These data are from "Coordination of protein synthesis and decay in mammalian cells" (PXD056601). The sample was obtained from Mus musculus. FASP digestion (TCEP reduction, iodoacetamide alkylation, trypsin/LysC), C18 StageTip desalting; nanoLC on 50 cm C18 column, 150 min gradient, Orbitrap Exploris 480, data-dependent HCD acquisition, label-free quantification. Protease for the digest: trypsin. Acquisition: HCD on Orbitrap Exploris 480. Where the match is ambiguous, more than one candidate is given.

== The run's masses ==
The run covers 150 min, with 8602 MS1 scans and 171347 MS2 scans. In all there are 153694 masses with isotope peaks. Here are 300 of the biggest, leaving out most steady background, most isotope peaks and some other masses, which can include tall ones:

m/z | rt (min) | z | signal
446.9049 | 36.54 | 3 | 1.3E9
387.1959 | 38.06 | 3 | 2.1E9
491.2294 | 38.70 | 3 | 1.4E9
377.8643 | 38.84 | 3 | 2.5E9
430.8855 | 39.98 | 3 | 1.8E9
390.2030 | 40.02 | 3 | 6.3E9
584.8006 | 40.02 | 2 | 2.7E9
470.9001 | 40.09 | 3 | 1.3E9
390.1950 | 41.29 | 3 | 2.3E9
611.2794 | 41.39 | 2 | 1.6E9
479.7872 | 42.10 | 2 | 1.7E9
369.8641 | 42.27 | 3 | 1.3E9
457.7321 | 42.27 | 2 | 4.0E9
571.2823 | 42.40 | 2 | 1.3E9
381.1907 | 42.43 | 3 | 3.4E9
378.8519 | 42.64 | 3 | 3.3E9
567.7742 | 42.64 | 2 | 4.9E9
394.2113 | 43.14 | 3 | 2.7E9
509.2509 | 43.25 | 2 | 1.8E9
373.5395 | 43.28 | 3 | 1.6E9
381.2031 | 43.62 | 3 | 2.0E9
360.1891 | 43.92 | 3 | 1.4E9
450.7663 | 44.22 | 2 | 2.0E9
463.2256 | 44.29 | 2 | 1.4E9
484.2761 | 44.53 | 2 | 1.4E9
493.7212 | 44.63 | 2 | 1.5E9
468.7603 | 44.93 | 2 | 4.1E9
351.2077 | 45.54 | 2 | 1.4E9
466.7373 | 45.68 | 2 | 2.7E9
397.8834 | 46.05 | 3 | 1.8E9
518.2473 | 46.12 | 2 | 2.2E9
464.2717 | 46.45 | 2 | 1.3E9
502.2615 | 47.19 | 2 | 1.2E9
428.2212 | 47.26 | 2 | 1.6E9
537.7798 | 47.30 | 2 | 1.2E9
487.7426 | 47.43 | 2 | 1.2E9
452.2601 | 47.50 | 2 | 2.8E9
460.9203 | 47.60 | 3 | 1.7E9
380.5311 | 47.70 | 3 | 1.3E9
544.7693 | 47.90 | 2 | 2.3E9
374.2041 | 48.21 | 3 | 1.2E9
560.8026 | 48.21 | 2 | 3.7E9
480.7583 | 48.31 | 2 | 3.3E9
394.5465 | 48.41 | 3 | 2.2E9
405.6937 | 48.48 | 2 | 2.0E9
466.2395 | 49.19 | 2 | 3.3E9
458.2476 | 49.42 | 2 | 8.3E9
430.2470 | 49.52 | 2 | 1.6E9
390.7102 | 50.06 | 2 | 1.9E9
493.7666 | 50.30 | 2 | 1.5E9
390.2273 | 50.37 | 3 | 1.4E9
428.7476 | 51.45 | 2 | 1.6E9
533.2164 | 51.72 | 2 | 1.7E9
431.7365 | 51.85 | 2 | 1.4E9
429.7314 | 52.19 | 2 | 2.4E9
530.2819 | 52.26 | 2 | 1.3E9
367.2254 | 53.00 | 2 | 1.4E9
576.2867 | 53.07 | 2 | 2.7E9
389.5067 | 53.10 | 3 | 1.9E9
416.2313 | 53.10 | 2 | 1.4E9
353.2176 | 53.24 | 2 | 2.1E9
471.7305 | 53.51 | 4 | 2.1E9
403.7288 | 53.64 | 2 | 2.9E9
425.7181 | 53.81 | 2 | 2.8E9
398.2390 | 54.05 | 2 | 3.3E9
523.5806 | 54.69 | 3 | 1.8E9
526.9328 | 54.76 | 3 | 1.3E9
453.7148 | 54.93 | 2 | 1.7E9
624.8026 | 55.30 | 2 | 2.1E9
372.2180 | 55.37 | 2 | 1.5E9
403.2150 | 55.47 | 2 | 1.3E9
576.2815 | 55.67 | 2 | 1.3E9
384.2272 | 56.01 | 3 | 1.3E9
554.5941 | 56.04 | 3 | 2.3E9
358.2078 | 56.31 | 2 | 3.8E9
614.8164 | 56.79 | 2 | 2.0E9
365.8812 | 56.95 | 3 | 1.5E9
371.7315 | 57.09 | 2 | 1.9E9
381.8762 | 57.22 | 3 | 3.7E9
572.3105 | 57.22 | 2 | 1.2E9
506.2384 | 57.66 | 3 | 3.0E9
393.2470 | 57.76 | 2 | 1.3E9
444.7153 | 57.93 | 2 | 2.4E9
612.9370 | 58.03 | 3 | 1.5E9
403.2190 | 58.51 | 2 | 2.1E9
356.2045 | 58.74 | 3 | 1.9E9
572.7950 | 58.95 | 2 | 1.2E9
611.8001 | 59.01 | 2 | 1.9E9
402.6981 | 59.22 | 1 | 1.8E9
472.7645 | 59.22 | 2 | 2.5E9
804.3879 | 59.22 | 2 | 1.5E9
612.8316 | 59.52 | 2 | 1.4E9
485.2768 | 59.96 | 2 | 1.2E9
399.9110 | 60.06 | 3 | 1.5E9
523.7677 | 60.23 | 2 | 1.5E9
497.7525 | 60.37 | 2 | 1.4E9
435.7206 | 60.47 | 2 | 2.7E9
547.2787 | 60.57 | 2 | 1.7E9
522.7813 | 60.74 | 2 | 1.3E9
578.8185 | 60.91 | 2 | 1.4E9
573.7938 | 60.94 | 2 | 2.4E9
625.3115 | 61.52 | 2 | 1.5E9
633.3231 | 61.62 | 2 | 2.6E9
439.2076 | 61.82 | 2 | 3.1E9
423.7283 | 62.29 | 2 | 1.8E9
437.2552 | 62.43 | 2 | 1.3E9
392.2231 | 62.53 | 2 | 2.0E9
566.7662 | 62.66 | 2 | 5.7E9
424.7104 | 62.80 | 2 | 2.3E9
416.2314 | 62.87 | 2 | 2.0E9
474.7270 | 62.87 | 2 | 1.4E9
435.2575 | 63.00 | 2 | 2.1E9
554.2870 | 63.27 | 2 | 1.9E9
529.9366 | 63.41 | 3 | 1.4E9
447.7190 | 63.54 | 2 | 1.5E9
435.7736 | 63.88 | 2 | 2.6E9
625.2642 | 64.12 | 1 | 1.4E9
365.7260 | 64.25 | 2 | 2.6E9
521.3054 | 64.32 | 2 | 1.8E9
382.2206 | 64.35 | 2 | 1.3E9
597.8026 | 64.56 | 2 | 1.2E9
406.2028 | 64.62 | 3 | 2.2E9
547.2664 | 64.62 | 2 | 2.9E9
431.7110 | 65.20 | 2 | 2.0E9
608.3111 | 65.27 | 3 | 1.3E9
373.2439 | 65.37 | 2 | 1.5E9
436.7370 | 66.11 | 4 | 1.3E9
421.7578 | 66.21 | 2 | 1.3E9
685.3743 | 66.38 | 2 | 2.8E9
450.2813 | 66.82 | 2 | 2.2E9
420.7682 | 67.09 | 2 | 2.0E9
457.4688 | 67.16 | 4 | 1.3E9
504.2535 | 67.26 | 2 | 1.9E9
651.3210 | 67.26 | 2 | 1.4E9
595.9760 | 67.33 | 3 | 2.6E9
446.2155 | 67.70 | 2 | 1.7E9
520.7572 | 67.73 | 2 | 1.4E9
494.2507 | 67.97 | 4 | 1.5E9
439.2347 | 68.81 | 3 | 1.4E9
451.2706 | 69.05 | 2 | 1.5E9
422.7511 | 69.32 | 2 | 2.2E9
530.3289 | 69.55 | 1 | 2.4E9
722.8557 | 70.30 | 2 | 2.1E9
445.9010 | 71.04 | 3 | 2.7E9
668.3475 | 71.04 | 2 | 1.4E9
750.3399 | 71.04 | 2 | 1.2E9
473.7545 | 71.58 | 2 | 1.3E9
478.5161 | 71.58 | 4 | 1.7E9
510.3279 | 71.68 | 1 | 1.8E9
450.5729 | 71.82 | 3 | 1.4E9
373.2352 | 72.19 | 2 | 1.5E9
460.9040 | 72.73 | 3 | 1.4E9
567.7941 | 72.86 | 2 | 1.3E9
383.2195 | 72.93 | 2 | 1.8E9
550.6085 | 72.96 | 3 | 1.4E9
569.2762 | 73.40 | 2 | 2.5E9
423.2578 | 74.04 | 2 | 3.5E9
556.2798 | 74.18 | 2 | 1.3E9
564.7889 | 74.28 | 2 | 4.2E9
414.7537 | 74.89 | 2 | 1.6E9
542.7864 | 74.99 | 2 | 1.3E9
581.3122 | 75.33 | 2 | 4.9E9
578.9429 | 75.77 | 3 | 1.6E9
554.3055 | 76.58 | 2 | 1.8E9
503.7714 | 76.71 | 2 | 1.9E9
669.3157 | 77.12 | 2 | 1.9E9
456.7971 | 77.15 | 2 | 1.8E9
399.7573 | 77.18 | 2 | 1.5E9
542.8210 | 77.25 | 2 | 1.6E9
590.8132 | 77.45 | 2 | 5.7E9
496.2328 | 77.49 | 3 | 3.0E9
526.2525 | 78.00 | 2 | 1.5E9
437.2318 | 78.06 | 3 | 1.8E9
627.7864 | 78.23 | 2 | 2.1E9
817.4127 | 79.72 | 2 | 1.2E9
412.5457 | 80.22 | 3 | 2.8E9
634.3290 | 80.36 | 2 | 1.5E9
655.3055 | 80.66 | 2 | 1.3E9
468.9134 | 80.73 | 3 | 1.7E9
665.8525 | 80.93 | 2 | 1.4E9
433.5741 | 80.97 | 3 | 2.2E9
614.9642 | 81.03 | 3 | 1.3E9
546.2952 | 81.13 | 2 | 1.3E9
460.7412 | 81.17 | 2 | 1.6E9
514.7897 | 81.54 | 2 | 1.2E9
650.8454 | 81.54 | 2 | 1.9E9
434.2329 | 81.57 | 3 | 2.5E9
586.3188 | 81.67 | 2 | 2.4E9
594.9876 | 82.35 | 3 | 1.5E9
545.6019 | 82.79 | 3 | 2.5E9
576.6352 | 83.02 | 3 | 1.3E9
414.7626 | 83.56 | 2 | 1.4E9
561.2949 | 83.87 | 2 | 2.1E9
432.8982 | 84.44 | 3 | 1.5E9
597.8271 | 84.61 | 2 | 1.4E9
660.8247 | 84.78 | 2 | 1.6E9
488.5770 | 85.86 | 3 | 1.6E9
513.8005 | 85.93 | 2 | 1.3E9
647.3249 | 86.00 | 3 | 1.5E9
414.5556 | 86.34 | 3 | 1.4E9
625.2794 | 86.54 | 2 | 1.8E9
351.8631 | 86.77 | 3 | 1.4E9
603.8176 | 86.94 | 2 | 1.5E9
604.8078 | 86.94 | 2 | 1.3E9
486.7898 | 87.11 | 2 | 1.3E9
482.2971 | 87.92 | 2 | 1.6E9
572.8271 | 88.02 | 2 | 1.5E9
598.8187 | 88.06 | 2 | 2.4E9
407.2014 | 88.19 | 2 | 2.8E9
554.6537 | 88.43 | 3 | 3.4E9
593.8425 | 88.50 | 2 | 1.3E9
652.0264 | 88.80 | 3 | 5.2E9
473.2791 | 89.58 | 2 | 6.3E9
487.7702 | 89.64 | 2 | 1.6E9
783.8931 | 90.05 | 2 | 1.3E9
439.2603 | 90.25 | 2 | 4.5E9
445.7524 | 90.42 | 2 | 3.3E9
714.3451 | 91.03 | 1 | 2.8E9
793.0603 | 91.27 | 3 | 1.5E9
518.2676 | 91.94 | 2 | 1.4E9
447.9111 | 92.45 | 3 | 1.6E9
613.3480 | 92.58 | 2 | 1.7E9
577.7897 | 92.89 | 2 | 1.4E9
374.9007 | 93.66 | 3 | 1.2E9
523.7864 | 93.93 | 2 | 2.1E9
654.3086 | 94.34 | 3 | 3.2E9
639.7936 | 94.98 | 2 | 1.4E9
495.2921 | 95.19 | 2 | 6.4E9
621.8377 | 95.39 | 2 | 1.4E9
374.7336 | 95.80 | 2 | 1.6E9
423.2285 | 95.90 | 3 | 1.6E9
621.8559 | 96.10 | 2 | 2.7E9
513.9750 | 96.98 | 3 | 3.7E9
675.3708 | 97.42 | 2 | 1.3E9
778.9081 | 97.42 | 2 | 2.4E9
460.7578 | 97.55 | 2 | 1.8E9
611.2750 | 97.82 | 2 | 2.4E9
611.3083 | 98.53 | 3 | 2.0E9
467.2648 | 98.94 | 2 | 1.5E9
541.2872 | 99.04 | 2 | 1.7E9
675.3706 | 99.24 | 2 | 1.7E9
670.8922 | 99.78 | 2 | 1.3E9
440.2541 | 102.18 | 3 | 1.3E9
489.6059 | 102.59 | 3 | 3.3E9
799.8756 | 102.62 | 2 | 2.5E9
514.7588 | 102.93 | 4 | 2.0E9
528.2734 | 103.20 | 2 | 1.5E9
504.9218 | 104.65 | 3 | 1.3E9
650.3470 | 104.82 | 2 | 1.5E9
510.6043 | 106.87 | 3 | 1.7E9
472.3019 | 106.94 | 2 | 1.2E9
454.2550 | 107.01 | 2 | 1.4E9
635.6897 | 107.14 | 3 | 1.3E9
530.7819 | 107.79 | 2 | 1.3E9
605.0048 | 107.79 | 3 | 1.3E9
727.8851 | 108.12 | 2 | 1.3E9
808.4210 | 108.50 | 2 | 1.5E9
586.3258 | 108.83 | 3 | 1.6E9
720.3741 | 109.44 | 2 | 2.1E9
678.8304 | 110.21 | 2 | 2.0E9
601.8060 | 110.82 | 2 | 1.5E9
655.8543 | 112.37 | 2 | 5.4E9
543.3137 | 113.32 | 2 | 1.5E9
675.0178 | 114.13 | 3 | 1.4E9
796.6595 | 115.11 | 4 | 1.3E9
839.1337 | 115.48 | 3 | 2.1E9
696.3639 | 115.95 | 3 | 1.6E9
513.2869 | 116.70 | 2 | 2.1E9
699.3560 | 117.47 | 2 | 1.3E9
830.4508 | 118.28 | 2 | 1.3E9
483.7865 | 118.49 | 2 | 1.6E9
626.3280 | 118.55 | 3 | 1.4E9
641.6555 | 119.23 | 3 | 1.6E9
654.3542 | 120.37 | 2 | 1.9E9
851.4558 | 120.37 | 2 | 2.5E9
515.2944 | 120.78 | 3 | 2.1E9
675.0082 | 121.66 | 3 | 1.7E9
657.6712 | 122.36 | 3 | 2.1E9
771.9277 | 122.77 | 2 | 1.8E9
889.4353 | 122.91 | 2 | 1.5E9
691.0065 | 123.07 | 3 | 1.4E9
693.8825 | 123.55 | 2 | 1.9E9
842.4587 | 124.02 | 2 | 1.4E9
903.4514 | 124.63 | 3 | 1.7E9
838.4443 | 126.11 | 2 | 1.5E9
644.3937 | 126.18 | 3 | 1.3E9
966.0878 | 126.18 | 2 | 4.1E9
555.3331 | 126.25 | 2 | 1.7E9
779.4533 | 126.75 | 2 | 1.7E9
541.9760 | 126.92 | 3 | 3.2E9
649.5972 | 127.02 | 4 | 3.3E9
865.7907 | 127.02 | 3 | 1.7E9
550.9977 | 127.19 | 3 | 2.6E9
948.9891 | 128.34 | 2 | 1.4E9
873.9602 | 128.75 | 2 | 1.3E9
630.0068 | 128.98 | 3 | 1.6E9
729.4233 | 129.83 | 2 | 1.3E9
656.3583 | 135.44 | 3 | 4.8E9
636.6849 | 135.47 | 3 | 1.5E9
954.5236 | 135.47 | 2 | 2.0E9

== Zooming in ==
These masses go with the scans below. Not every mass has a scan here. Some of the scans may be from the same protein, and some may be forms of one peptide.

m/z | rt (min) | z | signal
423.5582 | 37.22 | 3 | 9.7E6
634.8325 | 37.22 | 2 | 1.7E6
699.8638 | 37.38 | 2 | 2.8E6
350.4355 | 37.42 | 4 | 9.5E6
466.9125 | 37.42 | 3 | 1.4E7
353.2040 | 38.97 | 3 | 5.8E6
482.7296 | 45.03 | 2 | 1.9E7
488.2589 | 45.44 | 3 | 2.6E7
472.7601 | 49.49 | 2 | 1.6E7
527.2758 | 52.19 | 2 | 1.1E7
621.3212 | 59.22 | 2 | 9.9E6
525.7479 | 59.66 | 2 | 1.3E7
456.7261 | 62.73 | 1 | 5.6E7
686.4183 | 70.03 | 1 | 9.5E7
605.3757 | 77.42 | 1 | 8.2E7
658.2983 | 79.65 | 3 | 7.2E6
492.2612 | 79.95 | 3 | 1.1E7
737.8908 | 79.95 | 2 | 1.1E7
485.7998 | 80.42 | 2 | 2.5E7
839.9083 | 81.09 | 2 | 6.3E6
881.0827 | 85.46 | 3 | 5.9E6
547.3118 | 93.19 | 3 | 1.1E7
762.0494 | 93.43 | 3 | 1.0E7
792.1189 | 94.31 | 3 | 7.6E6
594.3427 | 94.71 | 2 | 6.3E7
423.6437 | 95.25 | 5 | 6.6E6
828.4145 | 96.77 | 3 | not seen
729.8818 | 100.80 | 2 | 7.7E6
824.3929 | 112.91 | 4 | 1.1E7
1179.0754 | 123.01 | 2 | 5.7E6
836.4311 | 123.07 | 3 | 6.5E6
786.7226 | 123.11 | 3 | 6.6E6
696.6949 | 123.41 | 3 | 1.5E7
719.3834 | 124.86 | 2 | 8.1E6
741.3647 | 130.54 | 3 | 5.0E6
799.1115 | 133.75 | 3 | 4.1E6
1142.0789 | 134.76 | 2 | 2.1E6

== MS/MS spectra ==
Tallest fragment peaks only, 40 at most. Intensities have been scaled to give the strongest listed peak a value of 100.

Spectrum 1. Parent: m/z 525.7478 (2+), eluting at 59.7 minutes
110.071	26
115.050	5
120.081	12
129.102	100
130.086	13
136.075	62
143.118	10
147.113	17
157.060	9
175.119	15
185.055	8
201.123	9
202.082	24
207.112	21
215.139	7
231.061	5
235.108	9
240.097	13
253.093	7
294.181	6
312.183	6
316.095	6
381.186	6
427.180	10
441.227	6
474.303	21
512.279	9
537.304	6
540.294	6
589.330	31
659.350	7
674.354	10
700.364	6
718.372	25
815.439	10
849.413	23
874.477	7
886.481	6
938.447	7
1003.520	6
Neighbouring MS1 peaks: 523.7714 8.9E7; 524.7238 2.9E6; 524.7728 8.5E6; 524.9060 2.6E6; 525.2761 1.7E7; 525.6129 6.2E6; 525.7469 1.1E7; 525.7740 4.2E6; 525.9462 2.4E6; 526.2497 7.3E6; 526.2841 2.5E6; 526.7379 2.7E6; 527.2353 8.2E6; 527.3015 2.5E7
First choice: SNMEDSIVR - near certain, 99%
Ion assignments: {"y1": 175.119, "b2-NH3": 185.055, "b2": 202.082, "b3-NH3": 316.095, "y4": 474.303, "y5": 589.330, "y6-H2O": 700.364, "y6": 718.372, "y7": 849.413}
Likely also present: YAGVFHVEK (2+, m/z 525.27): y1 147.113, b2 235.108, y4 512.279, y5 659.350, y7 815.439, y8 886.481

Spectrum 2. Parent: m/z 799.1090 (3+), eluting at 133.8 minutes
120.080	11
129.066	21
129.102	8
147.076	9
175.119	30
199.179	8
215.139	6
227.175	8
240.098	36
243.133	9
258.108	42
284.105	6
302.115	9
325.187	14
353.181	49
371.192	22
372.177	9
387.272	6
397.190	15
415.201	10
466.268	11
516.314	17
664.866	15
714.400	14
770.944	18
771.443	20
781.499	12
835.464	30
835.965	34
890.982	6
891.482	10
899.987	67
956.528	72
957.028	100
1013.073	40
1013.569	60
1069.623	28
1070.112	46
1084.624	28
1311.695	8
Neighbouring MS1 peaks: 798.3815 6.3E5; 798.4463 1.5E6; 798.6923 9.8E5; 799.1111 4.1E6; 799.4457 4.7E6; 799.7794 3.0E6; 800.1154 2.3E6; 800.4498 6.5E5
First choice: EQLLLEELVSLVNQRDELVR - near certain, 99%
Ion assignments: {"y1": 175.119, "internal LL-CO": 199.179, "internal LE-CO": 215.139, "internal LL": 227.175, "b2-H2O": 240.098, "internal LE": 243.133, "b2": 258.108, "b3-H2O": 353.181, "b3": 371.192, "internal LEE": 372.177, "y3": 387.272, "b4-H2O": 466.268, "y4": 516.314, "y11++": 664.866, "y12++": 714.400, "y13++": 770.944, "y13++ isotope": 771.443, "y14++": 835.464, "y14++ isotope": 835.965, "y15-H2O++": 890.982, "y15-H2O++ isotope": 891.482, "y15++": 899.987, "y16++": 956.528, "y16++ isotope": 957.028, "y17++": 1013.073, "y17++ isotope": 1013.569, "y11-NH3": 1311.695}

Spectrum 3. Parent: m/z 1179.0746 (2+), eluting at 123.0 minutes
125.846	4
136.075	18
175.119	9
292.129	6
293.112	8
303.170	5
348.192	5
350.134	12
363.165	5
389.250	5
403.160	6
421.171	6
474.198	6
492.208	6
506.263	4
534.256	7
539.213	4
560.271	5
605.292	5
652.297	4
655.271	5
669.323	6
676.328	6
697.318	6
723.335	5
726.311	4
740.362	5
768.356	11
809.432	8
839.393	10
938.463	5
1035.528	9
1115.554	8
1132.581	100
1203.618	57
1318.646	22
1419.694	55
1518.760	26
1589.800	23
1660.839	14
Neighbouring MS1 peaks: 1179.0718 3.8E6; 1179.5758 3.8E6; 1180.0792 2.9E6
First choice: ALYEGYAAVTDAPPEC[+57.0215]FLTLR - near certain, 99%
Ion assignments: {"Y immonium": 136.075, "y1": 175.119, "internal GYA": 292.129, "internal YE": 293.112, "b3": 348.192, "internal YEG": 350.134, "internal GYAA": 363.165, "y3": 389.250, "internal EGYA": 421.171, "a5": 506.263, "b5": 534.256, "a6": 669.323, "b6": 697.318, "a7": 740.362, "b7": 768.356, "y6": 809.432, "b8": 839.393, "b9": 938.463, "y8": 1035.528, "y9-NH3": 1115.554, "y9": 1132.581, "y10": 1203.618, "y11": 1318.646, "y13": 1518.760, "y14": 1589.800, "y15": 1660.839}

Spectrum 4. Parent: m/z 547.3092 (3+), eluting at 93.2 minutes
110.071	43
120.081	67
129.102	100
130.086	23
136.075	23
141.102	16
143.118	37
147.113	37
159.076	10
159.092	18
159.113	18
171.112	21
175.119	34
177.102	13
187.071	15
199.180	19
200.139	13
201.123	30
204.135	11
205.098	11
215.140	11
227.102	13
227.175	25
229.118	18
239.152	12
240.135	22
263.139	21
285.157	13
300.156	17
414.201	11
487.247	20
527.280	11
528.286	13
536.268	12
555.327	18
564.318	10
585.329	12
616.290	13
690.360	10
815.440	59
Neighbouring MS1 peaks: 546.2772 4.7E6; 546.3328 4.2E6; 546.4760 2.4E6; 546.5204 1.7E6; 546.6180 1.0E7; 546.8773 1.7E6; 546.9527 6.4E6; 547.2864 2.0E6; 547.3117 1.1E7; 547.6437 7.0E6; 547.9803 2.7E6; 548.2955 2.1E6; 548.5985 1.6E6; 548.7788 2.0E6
First choice: ADILGVQKPGSWGALK - very likely, 90%
Ion assignments: {"y1-H2O": 129.102, "y1-NH3": 130.086, "y1": 147.113, "a2": 159.076, "W immonium": 159.092, "b2": 187.071, "b3": 300.156, "y8": 815.440}

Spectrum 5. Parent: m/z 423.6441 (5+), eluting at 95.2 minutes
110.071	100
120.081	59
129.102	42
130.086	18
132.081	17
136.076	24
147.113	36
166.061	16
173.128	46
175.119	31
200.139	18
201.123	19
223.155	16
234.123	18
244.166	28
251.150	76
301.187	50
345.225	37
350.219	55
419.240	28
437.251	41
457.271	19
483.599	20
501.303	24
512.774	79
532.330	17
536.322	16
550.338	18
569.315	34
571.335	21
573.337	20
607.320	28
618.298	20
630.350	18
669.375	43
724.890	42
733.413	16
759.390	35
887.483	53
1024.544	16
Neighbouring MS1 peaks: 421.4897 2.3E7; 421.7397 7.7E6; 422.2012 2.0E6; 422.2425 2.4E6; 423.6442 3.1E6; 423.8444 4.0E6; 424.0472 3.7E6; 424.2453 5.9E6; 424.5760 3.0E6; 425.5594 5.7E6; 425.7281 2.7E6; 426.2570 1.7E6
First choice: VLHVSLQSLLHKEESLGPK - near certain, 99%
Ion assignments: {"H immonium": 110.071, "y1-H2O": 129.102, "y1-NH3": 130.086, "y1": 147.113, "internal SL-CO": 173.128, "internal SL": 201.123, "internal LH-CO": 223.155, "y2": 244.166, "internal LH": 251.150, "y3": 301.187, "b3": 350.219, "internal LHVS": 437.251, "y5": 501.303, "y9++": 512.774, "b5": 536.322, "y10++": 569.315, "y6": 630.350, "y12++": 669.375, "y13-NH3++": 724.890, "y7": 759.390, "y8": 887.483, "y9": 1024.544}

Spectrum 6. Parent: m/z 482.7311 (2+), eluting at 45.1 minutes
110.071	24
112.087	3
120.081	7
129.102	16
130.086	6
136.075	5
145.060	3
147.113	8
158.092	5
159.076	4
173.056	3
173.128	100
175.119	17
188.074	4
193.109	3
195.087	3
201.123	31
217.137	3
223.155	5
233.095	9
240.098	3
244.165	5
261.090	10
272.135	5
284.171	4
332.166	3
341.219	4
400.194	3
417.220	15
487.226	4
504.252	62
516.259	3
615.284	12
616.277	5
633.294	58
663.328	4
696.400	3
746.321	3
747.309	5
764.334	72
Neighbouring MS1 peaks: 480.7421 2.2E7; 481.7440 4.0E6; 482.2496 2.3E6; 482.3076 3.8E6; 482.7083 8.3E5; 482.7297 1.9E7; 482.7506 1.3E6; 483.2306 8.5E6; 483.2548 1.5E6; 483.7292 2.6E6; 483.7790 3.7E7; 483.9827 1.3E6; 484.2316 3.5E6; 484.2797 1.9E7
First choice: SLMESGANR - near certain, 99%
Ion assignments: {"R-NH3 immonium": 112.087, "internal SG": 145.060, "y1-NH3": 158.092, "a2": 173.128, "y1": 175.119, "b2": 201.123, "internal ME-CO": 233.095, "internal ME": 261.090, "y2-NH3": 272.135, "b3": 332.166, "y4-NH3": 400.194, "y4": 417.220, "y5-NH3": 487.226, "y5": 504.252, "y6-H2O": 615.284, "y6": 633.294, "y7-H2O": 746.321, "y7-NH3": 747.309, "y7": 764.334}

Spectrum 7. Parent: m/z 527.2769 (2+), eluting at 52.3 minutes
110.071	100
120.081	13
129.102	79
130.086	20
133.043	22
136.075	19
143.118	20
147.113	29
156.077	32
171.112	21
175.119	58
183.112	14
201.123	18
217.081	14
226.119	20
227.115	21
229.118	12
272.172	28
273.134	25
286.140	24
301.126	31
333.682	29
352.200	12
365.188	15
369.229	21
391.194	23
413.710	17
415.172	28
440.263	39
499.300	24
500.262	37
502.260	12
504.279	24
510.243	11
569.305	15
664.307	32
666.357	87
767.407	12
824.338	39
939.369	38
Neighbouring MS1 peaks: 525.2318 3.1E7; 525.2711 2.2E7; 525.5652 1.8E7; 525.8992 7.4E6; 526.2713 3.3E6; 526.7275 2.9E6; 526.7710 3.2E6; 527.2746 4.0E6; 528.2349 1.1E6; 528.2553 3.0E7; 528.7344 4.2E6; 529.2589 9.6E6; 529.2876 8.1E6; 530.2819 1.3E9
First choice: LGDTPEAPPR with an M+1 precursor - near certain, 99%
Ion assignments: {"a2": 143.118, "b2": 171.112, "y1": 175.119, "y2": 272.172, "b3": 286.140, "y6++": 333.682, "y3-NH3": 352.200, "y3": 369.229, "y4": 440.263, "y5": 569.305, "y6": 666.357, "y7": 767.407}

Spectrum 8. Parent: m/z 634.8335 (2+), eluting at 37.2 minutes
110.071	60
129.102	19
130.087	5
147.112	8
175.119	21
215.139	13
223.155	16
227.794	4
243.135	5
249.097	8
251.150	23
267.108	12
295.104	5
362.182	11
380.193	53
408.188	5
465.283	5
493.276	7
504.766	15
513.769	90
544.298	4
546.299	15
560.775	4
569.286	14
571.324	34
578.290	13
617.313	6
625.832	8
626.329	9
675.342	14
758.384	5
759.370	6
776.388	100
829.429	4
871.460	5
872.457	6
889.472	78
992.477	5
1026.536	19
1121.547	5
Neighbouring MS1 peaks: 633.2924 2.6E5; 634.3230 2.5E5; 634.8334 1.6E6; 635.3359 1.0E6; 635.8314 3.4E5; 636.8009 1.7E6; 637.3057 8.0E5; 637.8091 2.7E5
First choice: LEHLTENKER - near certain, 99%
Ion assignments: {"H immonium": 110.071, "y1": 175.119, "a2": 215.139, "internal HL-CO": 223.155, "b2": 243.135, "internal EH-H2O": 249.097, "internal HL": 251.150, "internal EH": 267.108, "b3": 380.193, "a4": 465.283, "b4": 493.276, "y8-H2O++": 504.766, "y8++": 513.769, "y4": 546.299, "y9-H2O++": 569.286, "y9++": 578.290, "precursor-H2O++": 625.832, "precursor-H2O++ isotope": 626.329, "y5": 675.342, "y6-H2O": 758.384, "y6": 776.388, "y7-H2O": 871.460, "y7": 889.472, "y8": 1026.536}

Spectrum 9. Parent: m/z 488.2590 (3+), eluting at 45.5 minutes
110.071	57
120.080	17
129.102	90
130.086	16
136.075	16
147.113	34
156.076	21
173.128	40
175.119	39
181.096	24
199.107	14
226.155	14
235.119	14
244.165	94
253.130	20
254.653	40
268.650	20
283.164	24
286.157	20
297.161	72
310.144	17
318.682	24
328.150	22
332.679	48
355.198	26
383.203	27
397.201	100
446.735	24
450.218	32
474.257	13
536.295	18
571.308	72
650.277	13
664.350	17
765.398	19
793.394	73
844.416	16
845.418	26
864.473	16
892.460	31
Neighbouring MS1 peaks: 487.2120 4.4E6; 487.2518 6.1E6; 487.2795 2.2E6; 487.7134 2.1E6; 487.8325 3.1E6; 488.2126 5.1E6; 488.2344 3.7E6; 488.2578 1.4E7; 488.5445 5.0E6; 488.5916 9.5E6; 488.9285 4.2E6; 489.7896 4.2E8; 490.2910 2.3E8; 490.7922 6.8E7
First choice: LREHGAEVPTEPK - near certain, 99%
Ion assignments: {"H immonium": 110.071, "y1-H2O": 129.102, "y1-NH3": 130.086, "y1": 147.113, "internal PT-H2O": 181.096, "internal PT": 199.107, "y2-H2O": 226.155, "y2": 244.165, "b4++": 268.650, "y5++": 286.157, "b5++": 297.161, "internal PTE": 328.150, "b6++": 332.679, "y3-H2O": 355.198, "b7++": 397.201, "b8++": 446.735, "y4": 474.257, "b4": 536.295, "y5": 571.308, "b6": 664.350, "a7": 765.398, "b7": 793.394, "a8": 864.473, "b8": 892.460}

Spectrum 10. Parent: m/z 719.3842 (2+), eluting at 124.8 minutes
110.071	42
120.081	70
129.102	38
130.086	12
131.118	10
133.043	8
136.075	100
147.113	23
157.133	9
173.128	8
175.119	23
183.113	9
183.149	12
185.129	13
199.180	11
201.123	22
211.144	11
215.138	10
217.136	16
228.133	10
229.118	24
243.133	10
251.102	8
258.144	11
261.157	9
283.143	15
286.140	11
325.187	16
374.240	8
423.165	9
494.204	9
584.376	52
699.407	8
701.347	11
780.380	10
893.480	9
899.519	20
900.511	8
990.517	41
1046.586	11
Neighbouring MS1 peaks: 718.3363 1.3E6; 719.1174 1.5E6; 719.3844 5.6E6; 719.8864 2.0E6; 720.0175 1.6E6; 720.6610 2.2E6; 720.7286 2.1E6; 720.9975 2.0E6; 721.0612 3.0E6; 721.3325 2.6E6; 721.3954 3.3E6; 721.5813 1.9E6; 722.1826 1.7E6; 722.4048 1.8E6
First choice: IDYFSLDPLNIK - near certain, 99%
Ion assignments: {"F immonium": 120.081, "y1-H2O": 129.102, "y1-NH3": 130.086, "Y immonium": 136.075, "y1": 147.113, "internal PL-CO": 183.149, "a2": 201.123, "internal PL": 211.144, "internal LN": 228.133, "b2": 229.118, "internal PLN": 325.187, "y3": 374.240, "y5": 584.376, "y6": 699.407, "y8": 899.519, "y9": 1046.586}

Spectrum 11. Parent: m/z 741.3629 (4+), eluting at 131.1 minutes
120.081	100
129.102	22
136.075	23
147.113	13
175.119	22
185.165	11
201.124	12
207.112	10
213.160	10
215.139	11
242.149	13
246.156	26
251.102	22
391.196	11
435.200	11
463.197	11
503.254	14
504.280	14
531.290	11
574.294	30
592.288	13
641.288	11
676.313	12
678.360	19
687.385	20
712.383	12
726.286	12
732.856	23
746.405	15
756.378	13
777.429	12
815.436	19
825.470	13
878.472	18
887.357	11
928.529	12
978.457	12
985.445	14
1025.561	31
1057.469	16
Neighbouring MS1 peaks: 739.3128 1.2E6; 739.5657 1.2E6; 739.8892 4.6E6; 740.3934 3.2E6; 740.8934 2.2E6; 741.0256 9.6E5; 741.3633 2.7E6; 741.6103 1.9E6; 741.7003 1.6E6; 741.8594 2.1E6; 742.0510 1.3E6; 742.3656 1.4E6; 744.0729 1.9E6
First choice: SFC[+57.0215]ERFPEDGPELEEVLIQLAAADAR - very likely, 90%
Ion assignments: {"F immonium": 120.081, "y1": 175.119, "a2": 207.112, "y2": 246.156, "y5": 503.254, "y6": 574.294, "y7": 687.385, "b12++": 726.286, "y8": 815.436, "y9": 928.529}

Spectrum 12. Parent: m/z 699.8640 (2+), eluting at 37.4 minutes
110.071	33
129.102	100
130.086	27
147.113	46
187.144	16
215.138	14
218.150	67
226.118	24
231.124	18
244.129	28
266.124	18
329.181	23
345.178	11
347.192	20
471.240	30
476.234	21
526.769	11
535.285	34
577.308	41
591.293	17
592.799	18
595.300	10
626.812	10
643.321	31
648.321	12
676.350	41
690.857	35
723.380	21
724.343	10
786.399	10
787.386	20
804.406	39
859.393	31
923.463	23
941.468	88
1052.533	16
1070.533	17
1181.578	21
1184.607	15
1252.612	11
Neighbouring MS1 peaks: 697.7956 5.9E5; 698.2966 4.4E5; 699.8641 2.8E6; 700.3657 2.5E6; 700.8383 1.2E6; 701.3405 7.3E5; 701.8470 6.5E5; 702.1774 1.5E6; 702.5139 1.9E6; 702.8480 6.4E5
First choice: LTDKHQSIEEAK - near certain, 99%
Ion assignments: {"H immonium": 110.071, "y1-H2O": 129.102, "y1-NH3": 130.086, "y1": 147.113, "a2": 187.144, "b2": 215.138, "y2": 218.150, "internal DK": 244.129, "internal HQ": 266.124, "y3-H2O": 329.181, "internal TDK": 345.178, "y3": 347.192, "y8++": 471.240, "y4": 476.234, "b9++": 526.769, "y9++": 535.285, "b5-H2O": 577.308, "b10++": 591.293, "y10++": 592.799, "b11++": 626.812, "y11++": 643.321, "y6": 676.350, "precursor-H2O++": 690.857, "b6": 723.380, "y7-H2O": 786.399, "y7-NH3": 787.386, "y7": 804.406, "y8-H2O": 923.463, "y8": 941.468, "b9": 1052.533, "b10": 1181.578, "b11": 1252.612}

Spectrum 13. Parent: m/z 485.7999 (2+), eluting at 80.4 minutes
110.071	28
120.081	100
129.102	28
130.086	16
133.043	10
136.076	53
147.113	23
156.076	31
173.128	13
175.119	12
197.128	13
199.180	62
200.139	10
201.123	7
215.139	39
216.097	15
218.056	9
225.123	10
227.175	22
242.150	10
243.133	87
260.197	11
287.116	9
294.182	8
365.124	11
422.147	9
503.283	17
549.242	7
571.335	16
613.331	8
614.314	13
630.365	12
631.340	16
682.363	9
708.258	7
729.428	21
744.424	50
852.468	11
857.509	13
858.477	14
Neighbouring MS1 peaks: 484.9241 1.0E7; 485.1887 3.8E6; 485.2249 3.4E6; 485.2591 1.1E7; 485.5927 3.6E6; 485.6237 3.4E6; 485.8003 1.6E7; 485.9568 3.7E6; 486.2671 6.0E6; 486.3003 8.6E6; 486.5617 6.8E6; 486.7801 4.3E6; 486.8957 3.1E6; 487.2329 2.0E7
First choice: LLLQNELK - near certain, 99%
Ion assignments: {"y1-H2O": 129.102, "y1-NH3": 130.086, "y1": 147.113, "a2": 199.180, "b2": 227.175, "y2": 260.197, "y4": 503.283, "y5-H2O": 613.331, "y5-NH3": 614.314, "y5": 631.340, "y6": 744.424, "y7": 857.509}

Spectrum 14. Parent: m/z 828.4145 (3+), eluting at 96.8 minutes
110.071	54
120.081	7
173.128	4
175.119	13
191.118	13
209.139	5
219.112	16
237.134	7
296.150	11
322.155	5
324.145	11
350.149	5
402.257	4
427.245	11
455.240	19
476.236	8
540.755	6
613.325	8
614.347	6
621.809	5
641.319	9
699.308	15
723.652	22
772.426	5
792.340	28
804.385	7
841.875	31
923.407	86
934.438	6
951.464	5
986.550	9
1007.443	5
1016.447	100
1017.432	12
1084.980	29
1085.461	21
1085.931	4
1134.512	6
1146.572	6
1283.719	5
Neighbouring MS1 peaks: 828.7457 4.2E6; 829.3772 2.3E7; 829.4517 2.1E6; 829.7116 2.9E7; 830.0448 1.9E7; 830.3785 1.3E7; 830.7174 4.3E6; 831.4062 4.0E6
First choice: TARDEEIELVDPGVSSPEAEALR - toss-up, 55%; alternatively LFDSTIADEGTWTLEDRKMVR - long shot, 10%; alternatively something unlisted - long shot, 35%
Ion assignments for the first candidate: {"y1": 175.119}

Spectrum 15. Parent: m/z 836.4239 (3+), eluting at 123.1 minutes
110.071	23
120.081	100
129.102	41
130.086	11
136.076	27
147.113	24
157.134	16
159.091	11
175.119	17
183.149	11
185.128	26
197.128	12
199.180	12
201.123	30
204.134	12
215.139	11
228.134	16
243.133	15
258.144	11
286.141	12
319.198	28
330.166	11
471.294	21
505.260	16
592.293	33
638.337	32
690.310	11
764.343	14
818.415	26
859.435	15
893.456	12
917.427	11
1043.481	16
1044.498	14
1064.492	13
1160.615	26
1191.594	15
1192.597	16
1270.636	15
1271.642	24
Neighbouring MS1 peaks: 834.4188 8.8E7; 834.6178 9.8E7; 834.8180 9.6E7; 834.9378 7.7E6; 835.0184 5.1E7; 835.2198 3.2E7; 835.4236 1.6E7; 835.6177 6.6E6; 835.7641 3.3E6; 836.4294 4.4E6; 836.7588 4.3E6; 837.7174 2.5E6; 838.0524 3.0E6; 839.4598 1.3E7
First choice: KGDDVKFEEFVAYLIDPHTQR - toss-up, 60%; alternatively something unlisted - toss-up, 40%
Ion assignments: {"H immonium": 110.071, "F immonium": 120.081, "Y immonium": 136.076, "y1": 175.119, "y5": 638.337, "y14++": 859.435}

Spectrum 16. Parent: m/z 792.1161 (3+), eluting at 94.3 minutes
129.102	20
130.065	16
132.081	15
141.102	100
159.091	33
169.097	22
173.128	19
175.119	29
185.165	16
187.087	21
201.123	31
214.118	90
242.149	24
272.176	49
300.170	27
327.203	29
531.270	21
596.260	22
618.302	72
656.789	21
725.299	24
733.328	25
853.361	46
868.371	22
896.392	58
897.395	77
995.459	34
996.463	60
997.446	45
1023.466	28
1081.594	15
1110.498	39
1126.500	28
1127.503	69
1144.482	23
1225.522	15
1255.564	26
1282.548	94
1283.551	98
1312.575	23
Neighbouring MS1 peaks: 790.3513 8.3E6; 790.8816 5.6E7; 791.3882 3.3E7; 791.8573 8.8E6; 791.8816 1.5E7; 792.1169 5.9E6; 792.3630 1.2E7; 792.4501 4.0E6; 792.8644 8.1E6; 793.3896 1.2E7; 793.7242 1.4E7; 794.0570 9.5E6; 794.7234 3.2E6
First choice: VLATVDVNLAHHAGPVPAQVPLR - toss-up, 55%; alternatively VIPSPFKYADVVTTTTHKTLR - long shot, 10%; alternatively something unlisted - long shot, 35%
Ion assignments for the first candidate: {"y1": 175.119, "a2": 185.165, "y21++": 1081.594}

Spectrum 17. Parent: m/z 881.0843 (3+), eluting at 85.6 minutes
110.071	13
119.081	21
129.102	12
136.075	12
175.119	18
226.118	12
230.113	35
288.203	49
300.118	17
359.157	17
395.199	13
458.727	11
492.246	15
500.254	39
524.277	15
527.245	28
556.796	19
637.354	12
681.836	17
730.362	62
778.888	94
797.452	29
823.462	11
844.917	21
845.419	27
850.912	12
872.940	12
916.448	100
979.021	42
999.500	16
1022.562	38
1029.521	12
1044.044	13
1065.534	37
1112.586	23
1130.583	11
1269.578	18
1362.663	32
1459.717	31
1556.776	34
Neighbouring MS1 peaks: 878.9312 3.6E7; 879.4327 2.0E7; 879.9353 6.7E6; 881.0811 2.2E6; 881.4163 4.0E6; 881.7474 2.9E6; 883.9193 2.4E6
First choice: TQEEAPSDLNPPPAEPEEHLGDLR - very likely, 90%
Ion assignments: {"H immonium": 110.071, "y1": 175.119, "b2": 230.113, "y2": 288.203, "internal PSD": 300.118, "b3": 359.157, "internal PPPAE": 492.246, "internal PSDLN": 527.245, "y12++": 681.836, "y13++": 730.362, "y14++": 778.888, "y9": 1065.534, "y12": 1362.663, "y13": 1459.717, "y14": 1556.776}

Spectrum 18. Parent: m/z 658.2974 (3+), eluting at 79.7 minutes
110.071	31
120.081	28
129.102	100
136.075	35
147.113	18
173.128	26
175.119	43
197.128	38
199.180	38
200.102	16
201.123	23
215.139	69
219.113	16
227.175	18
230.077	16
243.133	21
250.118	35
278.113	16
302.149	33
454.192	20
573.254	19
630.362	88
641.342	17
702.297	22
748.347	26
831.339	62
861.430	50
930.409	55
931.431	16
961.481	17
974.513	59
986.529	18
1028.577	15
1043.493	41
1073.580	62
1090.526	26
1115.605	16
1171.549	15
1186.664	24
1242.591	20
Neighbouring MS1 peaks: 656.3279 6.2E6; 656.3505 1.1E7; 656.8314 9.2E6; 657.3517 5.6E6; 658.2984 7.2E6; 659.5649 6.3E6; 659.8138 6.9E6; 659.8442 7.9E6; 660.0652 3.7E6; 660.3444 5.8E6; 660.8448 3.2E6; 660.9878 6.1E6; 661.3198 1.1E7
First choice: ELNDMQAQLVEEC[+57.0215]THR - near certain, 99%
Ion assignments: {"H immonium": 110.071, "y1": 175.119, "a2": 215.139, "b2": 243.133, "b4-H2O": 454.192, "y4": 573.254, "y5": 702.297, "y6": 831.339, "y9": 1171.549, "y10": 1242.591}

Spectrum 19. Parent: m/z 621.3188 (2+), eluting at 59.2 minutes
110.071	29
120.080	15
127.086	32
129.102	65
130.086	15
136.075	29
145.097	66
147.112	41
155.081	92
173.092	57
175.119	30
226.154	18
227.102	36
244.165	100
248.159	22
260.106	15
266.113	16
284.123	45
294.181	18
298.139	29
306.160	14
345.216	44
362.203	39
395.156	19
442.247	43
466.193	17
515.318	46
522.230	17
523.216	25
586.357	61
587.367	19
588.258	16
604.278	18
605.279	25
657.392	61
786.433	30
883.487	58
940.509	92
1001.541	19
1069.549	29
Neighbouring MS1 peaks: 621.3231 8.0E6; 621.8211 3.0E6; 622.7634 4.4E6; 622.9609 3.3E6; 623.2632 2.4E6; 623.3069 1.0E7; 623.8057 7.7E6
First choice: ATEGPEAAGLTPK - near certain, 99%
Ion assignments: {"y1-H2O": 129.102, "y1-NH3": 130.086, "a2": 145.097, "y1": 147.112, "b2-H2O": 155.081, "b2": 173.092, "y2-H2O": 226.154, "internal PE": 227.102, "y2": 244.165, "b3-H2O": 284.123, "internal PEA": 298.139, "y3": 345.216, "y9++": 442.247, "y5": 515.318, "y6": 586.357, "y7": 657.392, "y8": 786.433, "y9": 883.487, "y10": 940.509, "y11": 1069.549}

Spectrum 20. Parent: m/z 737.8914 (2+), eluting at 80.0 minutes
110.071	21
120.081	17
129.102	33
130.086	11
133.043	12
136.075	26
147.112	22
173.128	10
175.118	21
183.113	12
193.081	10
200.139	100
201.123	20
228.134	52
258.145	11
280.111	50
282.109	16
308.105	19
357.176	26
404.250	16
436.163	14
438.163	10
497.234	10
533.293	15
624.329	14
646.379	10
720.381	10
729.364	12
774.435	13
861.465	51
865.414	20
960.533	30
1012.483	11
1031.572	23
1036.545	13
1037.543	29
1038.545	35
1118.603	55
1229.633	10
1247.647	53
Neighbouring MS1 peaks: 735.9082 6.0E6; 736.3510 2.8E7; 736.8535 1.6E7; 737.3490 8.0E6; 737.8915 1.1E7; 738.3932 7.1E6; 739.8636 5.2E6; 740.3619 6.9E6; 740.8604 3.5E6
First choice: NLESAVSQIEKEK - near certain, 99%
Ion assignments: {"y1-H2O": 129.102, "y1-NH3": 130.086, "y1": 147.112, "a2": 200.139, "b2": 228.134, "y2-H2O": 258.145, "b3": 357.176, "y3": 404.250, "b5-H2O": 497.234, "y4": 533.293, "y11++": 624.329, "y5": 646.379, "y6": 774.435, "y7": 861.465, "y8": 960.533, "y9": 1031.572, "y10": 1118.603, "y11-H2O": 1229.633, "y11": 1247.647}

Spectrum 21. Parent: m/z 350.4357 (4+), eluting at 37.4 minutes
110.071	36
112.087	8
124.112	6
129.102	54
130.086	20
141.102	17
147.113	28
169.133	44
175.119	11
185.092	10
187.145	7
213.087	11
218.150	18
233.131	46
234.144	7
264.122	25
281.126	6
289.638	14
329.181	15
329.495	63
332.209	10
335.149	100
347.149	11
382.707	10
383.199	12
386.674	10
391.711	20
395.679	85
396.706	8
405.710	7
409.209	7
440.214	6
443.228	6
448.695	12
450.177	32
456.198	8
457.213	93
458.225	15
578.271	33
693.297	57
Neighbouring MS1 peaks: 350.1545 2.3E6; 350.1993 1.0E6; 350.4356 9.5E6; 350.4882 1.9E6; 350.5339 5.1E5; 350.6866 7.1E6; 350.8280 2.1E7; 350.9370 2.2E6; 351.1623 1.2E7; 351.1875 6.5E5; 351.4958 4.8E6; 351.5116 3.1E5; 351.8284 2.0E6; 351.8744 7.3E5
First choice: LTDKHQSIEEAK - very likely, 90%
Ion assignments: {"H immonium": 110.071, "y1-H2O": 129.102, "y1-NH3": 130.086, "y1": 147.113, "a2": 187.145, "y2": 218.150, "y3-H2O": 329.181, "b7-H2O++": 396.706, "b7++": 405.710, "y4-H2O": 458.225}

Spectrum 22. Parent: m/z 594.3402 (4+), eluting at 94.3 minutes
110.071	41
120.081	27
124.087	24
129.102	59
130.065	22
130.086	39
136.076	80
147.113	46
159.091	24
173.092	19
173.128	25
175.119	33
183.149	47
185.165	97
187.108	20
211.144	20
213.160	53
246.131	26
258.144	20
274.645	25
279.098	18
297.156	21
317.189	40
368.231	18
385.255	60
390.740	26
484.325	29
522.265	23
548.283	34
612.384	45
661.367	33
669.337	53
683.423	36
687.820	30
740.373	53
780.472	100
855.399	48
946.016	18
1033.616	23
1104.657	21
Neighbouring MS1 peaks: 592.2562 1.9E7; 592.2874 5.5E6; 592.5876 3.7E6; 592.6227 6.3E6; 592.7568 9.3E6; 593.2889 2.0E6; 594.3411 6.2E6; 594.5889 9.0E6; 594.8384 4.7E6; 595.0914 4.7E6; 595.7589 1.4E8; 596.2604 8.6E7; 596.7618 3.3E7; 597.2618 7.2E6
First choice: VLATVDVNLAHHAGPVPAQVPLR - very likely, 90%
Ion assignments: {"H immonium": 110.071, "internal AT": 173.092, "y1": 175.119, "internal PL-CO": 183.149, "a2": 185.165, "internal PL": 211.144, "b2": 213.160, "internal PAQ": 297.156, "y3-NH3": 368.231, "y3": 385.255, "y7++": 390.740, "y4": 484.325, "y5": 612.384, "y6": 683.423, "y7": 780.472, "b19++": 946.016, "y10": 1033.616, "y11": 1104.657}

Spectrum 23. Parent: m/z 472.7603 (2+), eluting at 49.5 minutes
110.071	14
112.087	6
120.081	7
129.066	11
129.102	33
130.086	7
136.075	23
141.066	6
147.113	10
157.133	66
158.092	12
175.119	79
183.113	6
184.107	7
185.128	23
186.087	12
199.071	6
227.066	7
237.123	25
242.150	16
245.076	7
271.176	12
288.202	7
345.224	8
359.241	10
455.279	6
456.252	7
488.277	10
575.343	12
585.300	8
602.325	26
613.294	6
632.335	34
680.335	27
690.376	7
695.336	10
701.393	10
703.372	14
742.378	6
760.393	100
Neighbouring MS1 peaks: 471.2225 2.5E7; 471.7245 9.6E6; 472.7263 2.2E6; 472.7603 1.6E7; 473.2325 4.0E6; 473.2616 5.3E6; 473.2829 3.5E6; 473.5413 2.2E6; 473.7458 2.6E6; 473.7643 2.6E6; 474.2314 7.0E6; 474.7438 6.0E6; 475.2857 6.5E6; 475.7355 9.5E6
First choice: ALGAGTEVAR - near certain, 98%
Ion assignments: {"R-NH3 immonium": 112.087, "internal GA": 129.066, "a2": 157.133, "y1-NH3": 158.092, "y1": 175.119, "b2": 185.128, "internal GAG": 186.087, "b3": 242.150, "y3": 345.224, "y4-H2O": 456.252, "y6": 632.335, "y7": 703.372, "y8-H2O": 742.378, "y8": 760.393}

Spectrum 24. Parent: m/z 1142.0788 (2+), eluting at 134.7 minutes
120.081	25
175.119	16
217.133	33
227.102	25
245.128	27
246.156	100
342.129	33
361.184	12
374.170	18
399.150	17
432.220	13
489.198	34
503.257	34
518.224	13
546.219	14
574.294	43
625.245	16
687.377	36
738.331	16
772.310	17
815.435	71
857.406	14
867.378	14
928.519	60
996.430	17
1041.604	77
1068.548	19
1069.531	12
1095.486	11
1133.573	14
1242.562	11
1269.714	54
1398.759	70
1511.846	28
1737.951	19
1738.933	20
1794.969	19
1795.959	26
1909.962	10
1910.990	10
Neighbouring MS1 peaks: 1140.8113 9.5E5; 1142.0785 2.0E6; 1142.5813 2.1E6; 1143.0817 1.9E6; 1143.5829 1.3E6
Against scan 11, this peptide measures about 679.28 Da lighter. Recurring here: scan 11's y1, y2, y5, y6, y7, y8 and y9.
First choice: FPEDGPELEEVLIQLAAADAR - near certain, 99%
Ion assignments: {"F immonium": 120.081, "y1": 175.119, "a2": 217.133, "internal PE": 227.102, "b2": 245.128, "y2": 246.156, "internal PED": 342.129, "y3": 361.184, "b3": 374.170, "internal PEDG": 399.150, "y4": 432.220, "b4": 489.198, "y5": 503.257, "a5": 518.224, "b5": 546.219, "y6": 574.294, "internal PEDGPE": 625.245, "y7": 687.377, "b7": 772.310, "y8": 815.435, "y9": 928.519, "b9-H2O": 996.430, "y10": 1041.604, "y20++": 1068.548, "precursor-NH3++": 1133.573, "b11": 1242.562, "y12": 1269.714, "y13": 1398.759, "y14": 1511.846, "y16": 1737.951, "y17": 1794.969, "y17 isotope": 1795.959}

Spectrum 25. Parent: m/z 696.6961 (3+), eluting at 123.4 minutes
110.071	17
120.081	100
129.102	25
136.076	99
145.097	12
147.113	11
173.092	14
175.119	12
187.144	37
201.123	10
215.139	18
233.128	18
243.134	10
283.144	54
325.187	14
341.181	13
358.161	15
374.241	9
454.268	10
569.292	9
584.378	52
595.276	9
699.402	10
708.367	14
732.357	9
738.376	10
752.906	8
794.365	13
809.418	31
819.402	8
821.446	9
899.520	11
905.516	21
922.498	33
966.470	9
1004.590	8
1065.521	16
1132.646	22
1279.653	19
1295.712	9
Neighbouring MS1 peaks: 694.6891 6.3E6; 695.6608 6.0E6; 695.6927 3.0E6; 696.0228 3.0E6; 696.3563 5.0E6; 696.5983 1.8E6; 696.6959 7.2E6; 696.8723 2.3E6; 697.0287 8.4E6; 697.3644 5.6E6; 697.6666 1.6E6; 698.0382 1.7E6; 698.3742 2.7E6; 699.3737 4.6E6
Compared with scan 10, the neutral mass is about 650.31 Da heavier. Recurring here: scan 10's y1, y3, y5, y6 and y8.
First choice: FYPDKIDYFSLDPLNIK - very likely, 90%
Ion assignments: {"F immonium": 120.081, "y1-H2O": 129.102, "Y immonium": 136.076, "y1": 147.113, "internal SL": 201.123, "a2": 283.144, "internal PLN": 325.187, "internal PDK": 341.181, "y3": 374.241, "internal PDKI": 454.268, "internal PDKID": 569.292, "y5": 584.378, "b9++": 595.276, "y6": 699.402, "internal PDKIDY": 732.357, "y8": 899.520}

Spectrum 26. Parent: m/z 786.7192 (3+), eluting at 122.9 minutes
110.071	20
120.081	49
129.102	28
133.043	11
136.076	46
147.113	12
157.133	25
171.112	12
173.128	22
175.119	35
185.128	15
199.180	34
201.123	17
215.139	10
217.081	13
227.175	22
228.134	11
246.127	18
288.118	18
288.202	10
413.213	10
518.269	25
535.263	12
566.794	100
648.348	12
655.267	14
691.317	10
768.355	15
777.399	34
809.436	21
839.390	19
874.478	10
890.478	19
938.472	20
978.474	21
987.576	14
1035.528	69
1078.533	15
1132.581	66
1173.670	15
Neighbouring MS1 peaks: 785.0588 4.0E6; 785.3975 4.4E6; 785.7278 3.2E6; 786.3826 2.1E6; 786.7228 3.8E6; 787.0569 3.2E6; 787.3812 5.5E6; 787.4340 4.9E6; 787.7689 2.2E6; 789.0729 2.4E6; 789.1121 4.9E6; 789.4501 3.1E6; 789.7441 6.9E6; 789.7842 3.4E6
First choice: ALYEGYAAVTDAPPEC[+57.0215]FLTLR with an M+1 precursor - very likely, 90%
Ion assignments: {"F immonium": 120.081, "C(cam) immonium": 133.043, "Y immonium": 136.076, "a2": 157.133, "internal AV": 171.112, "internal VT-CO": 173.128, "y1": 175.119, "b2": 185.128, "internal VT": 201.123, "internal LT": 215.139, "internal TD": 217.081, "internal TDA": 288.118, "y2": 288.202, "y8++": 518.269, "y9++": 566.794, "b7": 768.355, "y6": 809.436, "b8": 839.390, "y8": 1035.528, "y9": 1132.581}

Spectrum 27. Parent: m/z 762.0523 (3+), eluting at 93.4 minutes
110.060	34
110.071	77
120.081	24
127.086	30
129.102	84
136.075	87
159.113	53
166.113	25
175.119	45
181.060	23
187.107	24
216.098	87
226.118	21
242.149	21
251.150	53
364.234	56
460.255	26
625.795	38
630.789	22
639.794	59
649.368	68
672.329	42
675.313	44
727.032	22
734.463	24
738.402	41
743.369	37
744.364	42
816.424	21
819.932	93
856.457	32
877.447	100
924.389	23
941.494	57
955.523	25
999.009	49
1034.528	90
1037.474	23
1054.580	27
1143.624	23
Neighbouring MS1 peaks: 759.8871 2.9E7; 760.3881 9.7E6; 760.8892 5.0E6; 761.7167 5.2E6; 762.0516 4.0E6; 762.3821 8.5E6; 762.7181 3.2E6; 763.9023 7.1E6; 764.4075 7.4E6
First choice: SQADKDYYQLQAVLEAERR with an M+1 precursor - near certain, 99%
Ion assignments: {"Y immonium": 136.075, "y2++": 166.113, "y1": 175.119, "b2": 216.098, "internal QL": 242.149, "y12++": 738.402, "y13++": 819.932, "y14++": 877.447, "y15++": 941.494, "y16++": 999.009, "y17++": 1034.528}

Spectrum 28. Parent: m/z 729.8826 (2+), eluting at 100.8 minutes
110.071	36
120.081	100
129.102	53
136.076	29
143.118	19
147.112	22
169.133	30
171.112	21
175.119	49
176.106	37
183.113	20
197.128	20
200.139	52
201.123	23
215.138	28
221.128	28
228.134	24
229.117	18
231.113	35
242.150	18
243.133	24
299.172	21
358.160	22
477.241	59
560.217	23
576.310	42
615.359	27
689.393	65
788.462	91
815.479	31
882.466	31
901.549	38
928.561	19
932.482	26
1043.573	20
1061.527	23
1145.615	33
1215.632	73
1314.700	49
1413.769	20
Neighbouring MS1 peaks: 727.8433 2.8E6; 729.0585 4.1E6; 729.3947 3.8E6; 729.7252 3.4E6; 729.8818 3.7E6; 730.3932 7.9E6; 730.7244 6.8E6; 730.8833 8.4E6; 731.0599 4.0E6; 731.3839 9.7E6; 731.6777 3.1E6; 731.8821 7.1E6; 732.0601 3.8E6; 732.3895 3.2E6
First choice: LGVQETEVEIWR - very likely, 90%
Ion assignments: {"a2": 143.118, "b2": 171.112, "y1": 175.119, "y7": 932.482, "y8": 1061.527}

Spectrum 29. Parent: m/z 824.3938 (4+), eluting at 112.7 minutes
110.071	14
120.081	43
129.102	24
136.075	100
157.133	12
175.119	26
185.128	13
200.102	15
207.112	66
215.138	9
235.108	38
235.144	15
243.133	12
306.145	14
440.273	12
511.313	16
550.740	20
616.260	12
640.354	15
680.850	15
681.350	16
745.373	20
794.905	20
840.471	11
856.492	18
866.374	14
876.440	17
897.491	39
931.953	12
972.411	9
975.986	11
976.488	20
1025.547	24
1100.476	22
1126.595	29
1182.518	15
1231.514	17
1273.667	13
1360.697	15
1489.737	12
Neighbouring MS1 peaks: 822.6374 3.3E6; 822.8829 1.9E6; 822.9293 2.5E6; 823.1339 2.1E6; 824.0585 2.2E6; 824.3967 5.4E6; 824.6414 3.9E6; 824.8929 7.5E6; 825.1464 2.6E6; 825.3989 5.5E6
First choice: AYAANSHQEQMLAQYVESFTQGSIEAHKR - near certain, 99%
Ion assignments: {"H immonium": 110.071, "F immonium": 120.081, "Y immonium": 136.075, "internal LA-CO": 157.133, "y1": 175.119, "internal LA": 185.128, "internal AQ": 200.102, "a2": 207.112, "internal IE-CO": 215.138, "b2": 235.108, "internal IE": 243.133, "b3": 306.145, "y3": 440.273, "y4": 511.313, "b10++": 550.740, "b11++": 616.260, "y5": 640.354, "y12++": 680.850, "y12++ isotope": 681.350, "y13++": 745.373, "y14++": 794.905, "y7": 840.471, "y15++": 876.440, "y8": 897.491, "y16-NH3++": 931.953, "b9": 972.411, "y17++": 975.986, "y17++ isotope": 976.488, "y9": 1025.547, "b10": 1100.476, "y10": 1126.595, "b11": 1231.514, "y11": 1273.667, "y12": 1360.697, "y13": 1489.737}

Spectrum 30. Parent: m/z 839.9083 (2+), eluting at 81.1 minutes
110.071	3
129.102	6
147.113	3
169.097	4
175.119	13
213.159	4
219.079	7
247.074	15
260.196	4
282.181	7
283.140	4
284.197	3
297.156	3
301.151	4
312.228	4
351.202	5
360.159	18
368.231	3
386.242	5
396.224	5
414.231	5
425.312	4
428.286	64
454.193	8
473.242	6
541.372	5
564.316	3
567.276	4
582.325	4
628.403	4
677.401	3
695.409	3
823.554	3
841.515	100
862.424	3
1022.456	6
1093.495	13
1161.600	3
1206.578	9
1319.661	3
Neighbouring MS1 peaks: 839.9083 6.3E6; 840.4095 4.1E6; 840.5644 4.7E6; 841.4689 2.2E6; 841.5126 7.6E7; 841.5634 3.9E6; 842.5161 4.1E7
First choice: DMLLLAC[+57.0215]SQDEQKK - near certain, 99%
Ion assignments: {"y1-H2O": 129.102, "y1": 147.113, "a2": 219.079, "b2": 247.074, "b3": 360.159, "y3-NH3": 386.242, "b4": 473.242, "y7": 862.424, "y8": 1022.456, "y9": 1093.495, "y10": 1206.578, "y11": 1319.661}

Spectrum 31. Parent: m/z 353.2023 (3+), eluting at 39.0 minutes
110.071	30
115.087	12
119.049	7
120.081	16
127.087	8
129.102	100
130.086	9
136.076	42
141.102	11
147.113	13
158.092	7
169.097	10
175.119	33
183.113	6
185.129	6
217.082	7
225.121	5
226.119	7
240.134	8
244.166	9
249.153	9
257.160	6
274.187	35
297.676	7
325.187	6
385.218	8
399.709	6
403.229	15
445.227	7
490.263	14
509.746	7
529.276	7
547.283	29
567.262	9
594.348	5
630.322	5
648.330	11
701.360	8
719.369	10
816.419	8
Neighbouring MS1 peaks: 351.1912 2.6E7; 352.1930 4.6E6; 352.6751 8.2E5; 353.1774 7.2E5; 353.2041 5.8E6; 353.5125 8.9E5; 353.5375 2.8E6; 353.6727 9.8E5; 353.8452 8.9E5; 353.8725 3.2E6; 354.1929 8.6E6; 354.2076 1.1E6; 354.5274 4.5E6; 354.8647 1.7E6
First choice: LKPATGSEVR - very likely, 90%
Ion assignments: {"y1-NH3": 158.092, "y1": 175.119, "y2-NH3": 257.160, "y2": 274.187, "y3-H2O": 385.218, "y8-H2O++": 399.709, "y3": 403.229, "y4": 490.263, "y5-H2O": 529.276, "y5": 547.283, "y6-H2O": 630.322, "y6": 648.330, "y7-H2O": 701.360, "y7": 719.369, "y8": 816.419}

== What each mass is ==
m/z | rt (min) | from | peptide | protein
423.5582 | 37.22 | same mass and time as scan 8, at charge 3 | LEHLTENKER | Rock1
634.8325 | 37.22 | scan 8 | LEHLTENKER | Rock1
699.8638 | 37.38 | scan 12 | LTDKHQSIEEAK | Rock1
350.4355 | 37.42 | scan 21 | LTDKHQSIEEAK | Rock1
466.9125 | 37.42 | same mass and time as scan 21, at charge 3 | LTDKHQSIEEAK | Rock1
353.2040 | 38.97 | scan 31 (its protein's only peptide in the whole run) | LKPATGSEVR | Bltp2 (rests on one peptide)
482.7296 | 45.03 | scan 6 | SLMESGANR | Ehbp1l1
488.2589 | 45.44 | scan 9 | LREHGAEVPTEPK | Ehbp1l1
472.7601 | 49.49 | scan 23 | ALGAGTEVAR | Ehbp1l1
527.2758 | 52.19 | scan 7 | LGDTPEAPPR with an M+1 precursor | Ehbp1l1
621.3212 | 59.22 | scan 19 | ATEGPEAAGLTPK | Ehbp1l1
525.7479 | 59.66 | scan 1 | SNMEDSIVR | Cul5
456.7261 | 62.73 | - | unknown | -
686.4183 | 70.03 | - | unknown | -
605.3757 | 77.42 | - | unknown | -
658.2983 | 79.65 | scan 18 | ELNDMQAQLVEEC[+57.0215]THR | Rock1
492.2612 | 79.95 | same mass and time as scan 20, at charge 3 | NLESAVSQIEKEK | Rock1
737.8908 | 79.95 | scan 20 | NLESAVSQIEKEK | Rock1
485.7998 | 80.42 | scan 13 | LLLQNELK | Rock1
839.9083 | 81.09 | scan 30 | DMLLLAC[+57.0215]SQDEQKK | Rock1
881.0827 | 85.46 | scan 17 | TQEEAPSDLNPPPAEPEEHLGDLR | Ehbp1l1
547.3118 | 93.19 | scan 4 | ADILGVQKPGSWGALK | Ehbp1l1
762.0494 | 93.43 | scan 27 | SQADKDYYQLQAVLEAERR with an M+1 precursor | Rock1
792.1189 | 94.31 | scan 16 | VLATVDVNLAHHAGPVPAQVPLR (uncertain) | Ehbp1l1, if the peptide is right
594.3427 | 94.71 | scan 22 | VLATVDVNLAHHAGPVPAQVPLR | Ehbp1l1
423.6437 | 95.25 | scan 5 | VLHVSLQSLLHKEESLGPK | Exosc7
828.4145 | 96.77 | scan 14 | TARDEEIELVDPGVSSPEAEALR (uncertain) | Ehbp1l1, if the peptide is right
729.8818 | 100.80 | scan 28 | LGVQETEVEIWR | Ehbp1l1
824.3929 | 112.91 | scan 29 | AYAANSHQEQMLAQYVESFTQGSIEAHKR | Dpp3
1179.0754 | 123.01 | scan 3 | ALYEGYAAVTDAPPEC[+57.0215]FLTLR | Dpp3
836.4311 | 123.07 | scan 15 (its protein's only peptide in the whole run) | KGDDVKFEEFVAYLIDPHTQR (uncertain) | Chst11, if the peptide is right (rests on one peptide)
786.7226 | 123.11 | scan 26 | ALYEGYAAVTDAPPEC[+57.0215]FLTLR with an M+1 precursor | Dpp3
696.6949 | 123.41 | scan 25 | FYPDKIDYFSLDPLNIK | Ehbp1l1
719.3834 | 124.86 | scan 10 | IDYFSLDPLNIK | Ehbp1l1
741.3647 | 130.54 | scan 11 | SFC[+57.0215]ERFPEDGPELEEVLIQLAAADAR | Dpp3
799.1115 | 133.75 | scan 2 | EQLLLEELVSLVNQRDELVR | Ehbp1l1
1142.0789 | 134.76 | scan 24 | FPEDGPELEEVLIQLAAADAR | Dpp3

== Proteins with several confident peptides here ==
- Scans 2, 4, 6, 7, 9, 10, 17, 19, 22, 23, 25 and 28: 12 peptides of EH domain-binding protein 1-like protein 1 (Ehbp1l1, Q99MS7). These scans cover residues 112-134, 430-442, 445-454, 464-487, 730-741, 849-858, 1064-1079, 1253-1269, 1356-1368, 1583-1591 and 1657-1676 of its 1716 residues. Scans 14 and 16 may belong here too.
- Scans 3, 11, 24, 26 and 29: 4 peptides of Dipeptidyl peptidase 3 (Dpp3, Q99KK7). These scans cover residues 267-295, 639-659 and 699-724 of its 738 residues.
- Scans 8, 12, 13, 18, 20, 21, 27 and 30: 7 peptides of Rho-associated protein kinase 1 (Rock1, P70335). These scans cover residues 476-488, 597-615, 698-709, 755-764, 784-791, 1058-1073 and 1294-1307 of its 1354 residues.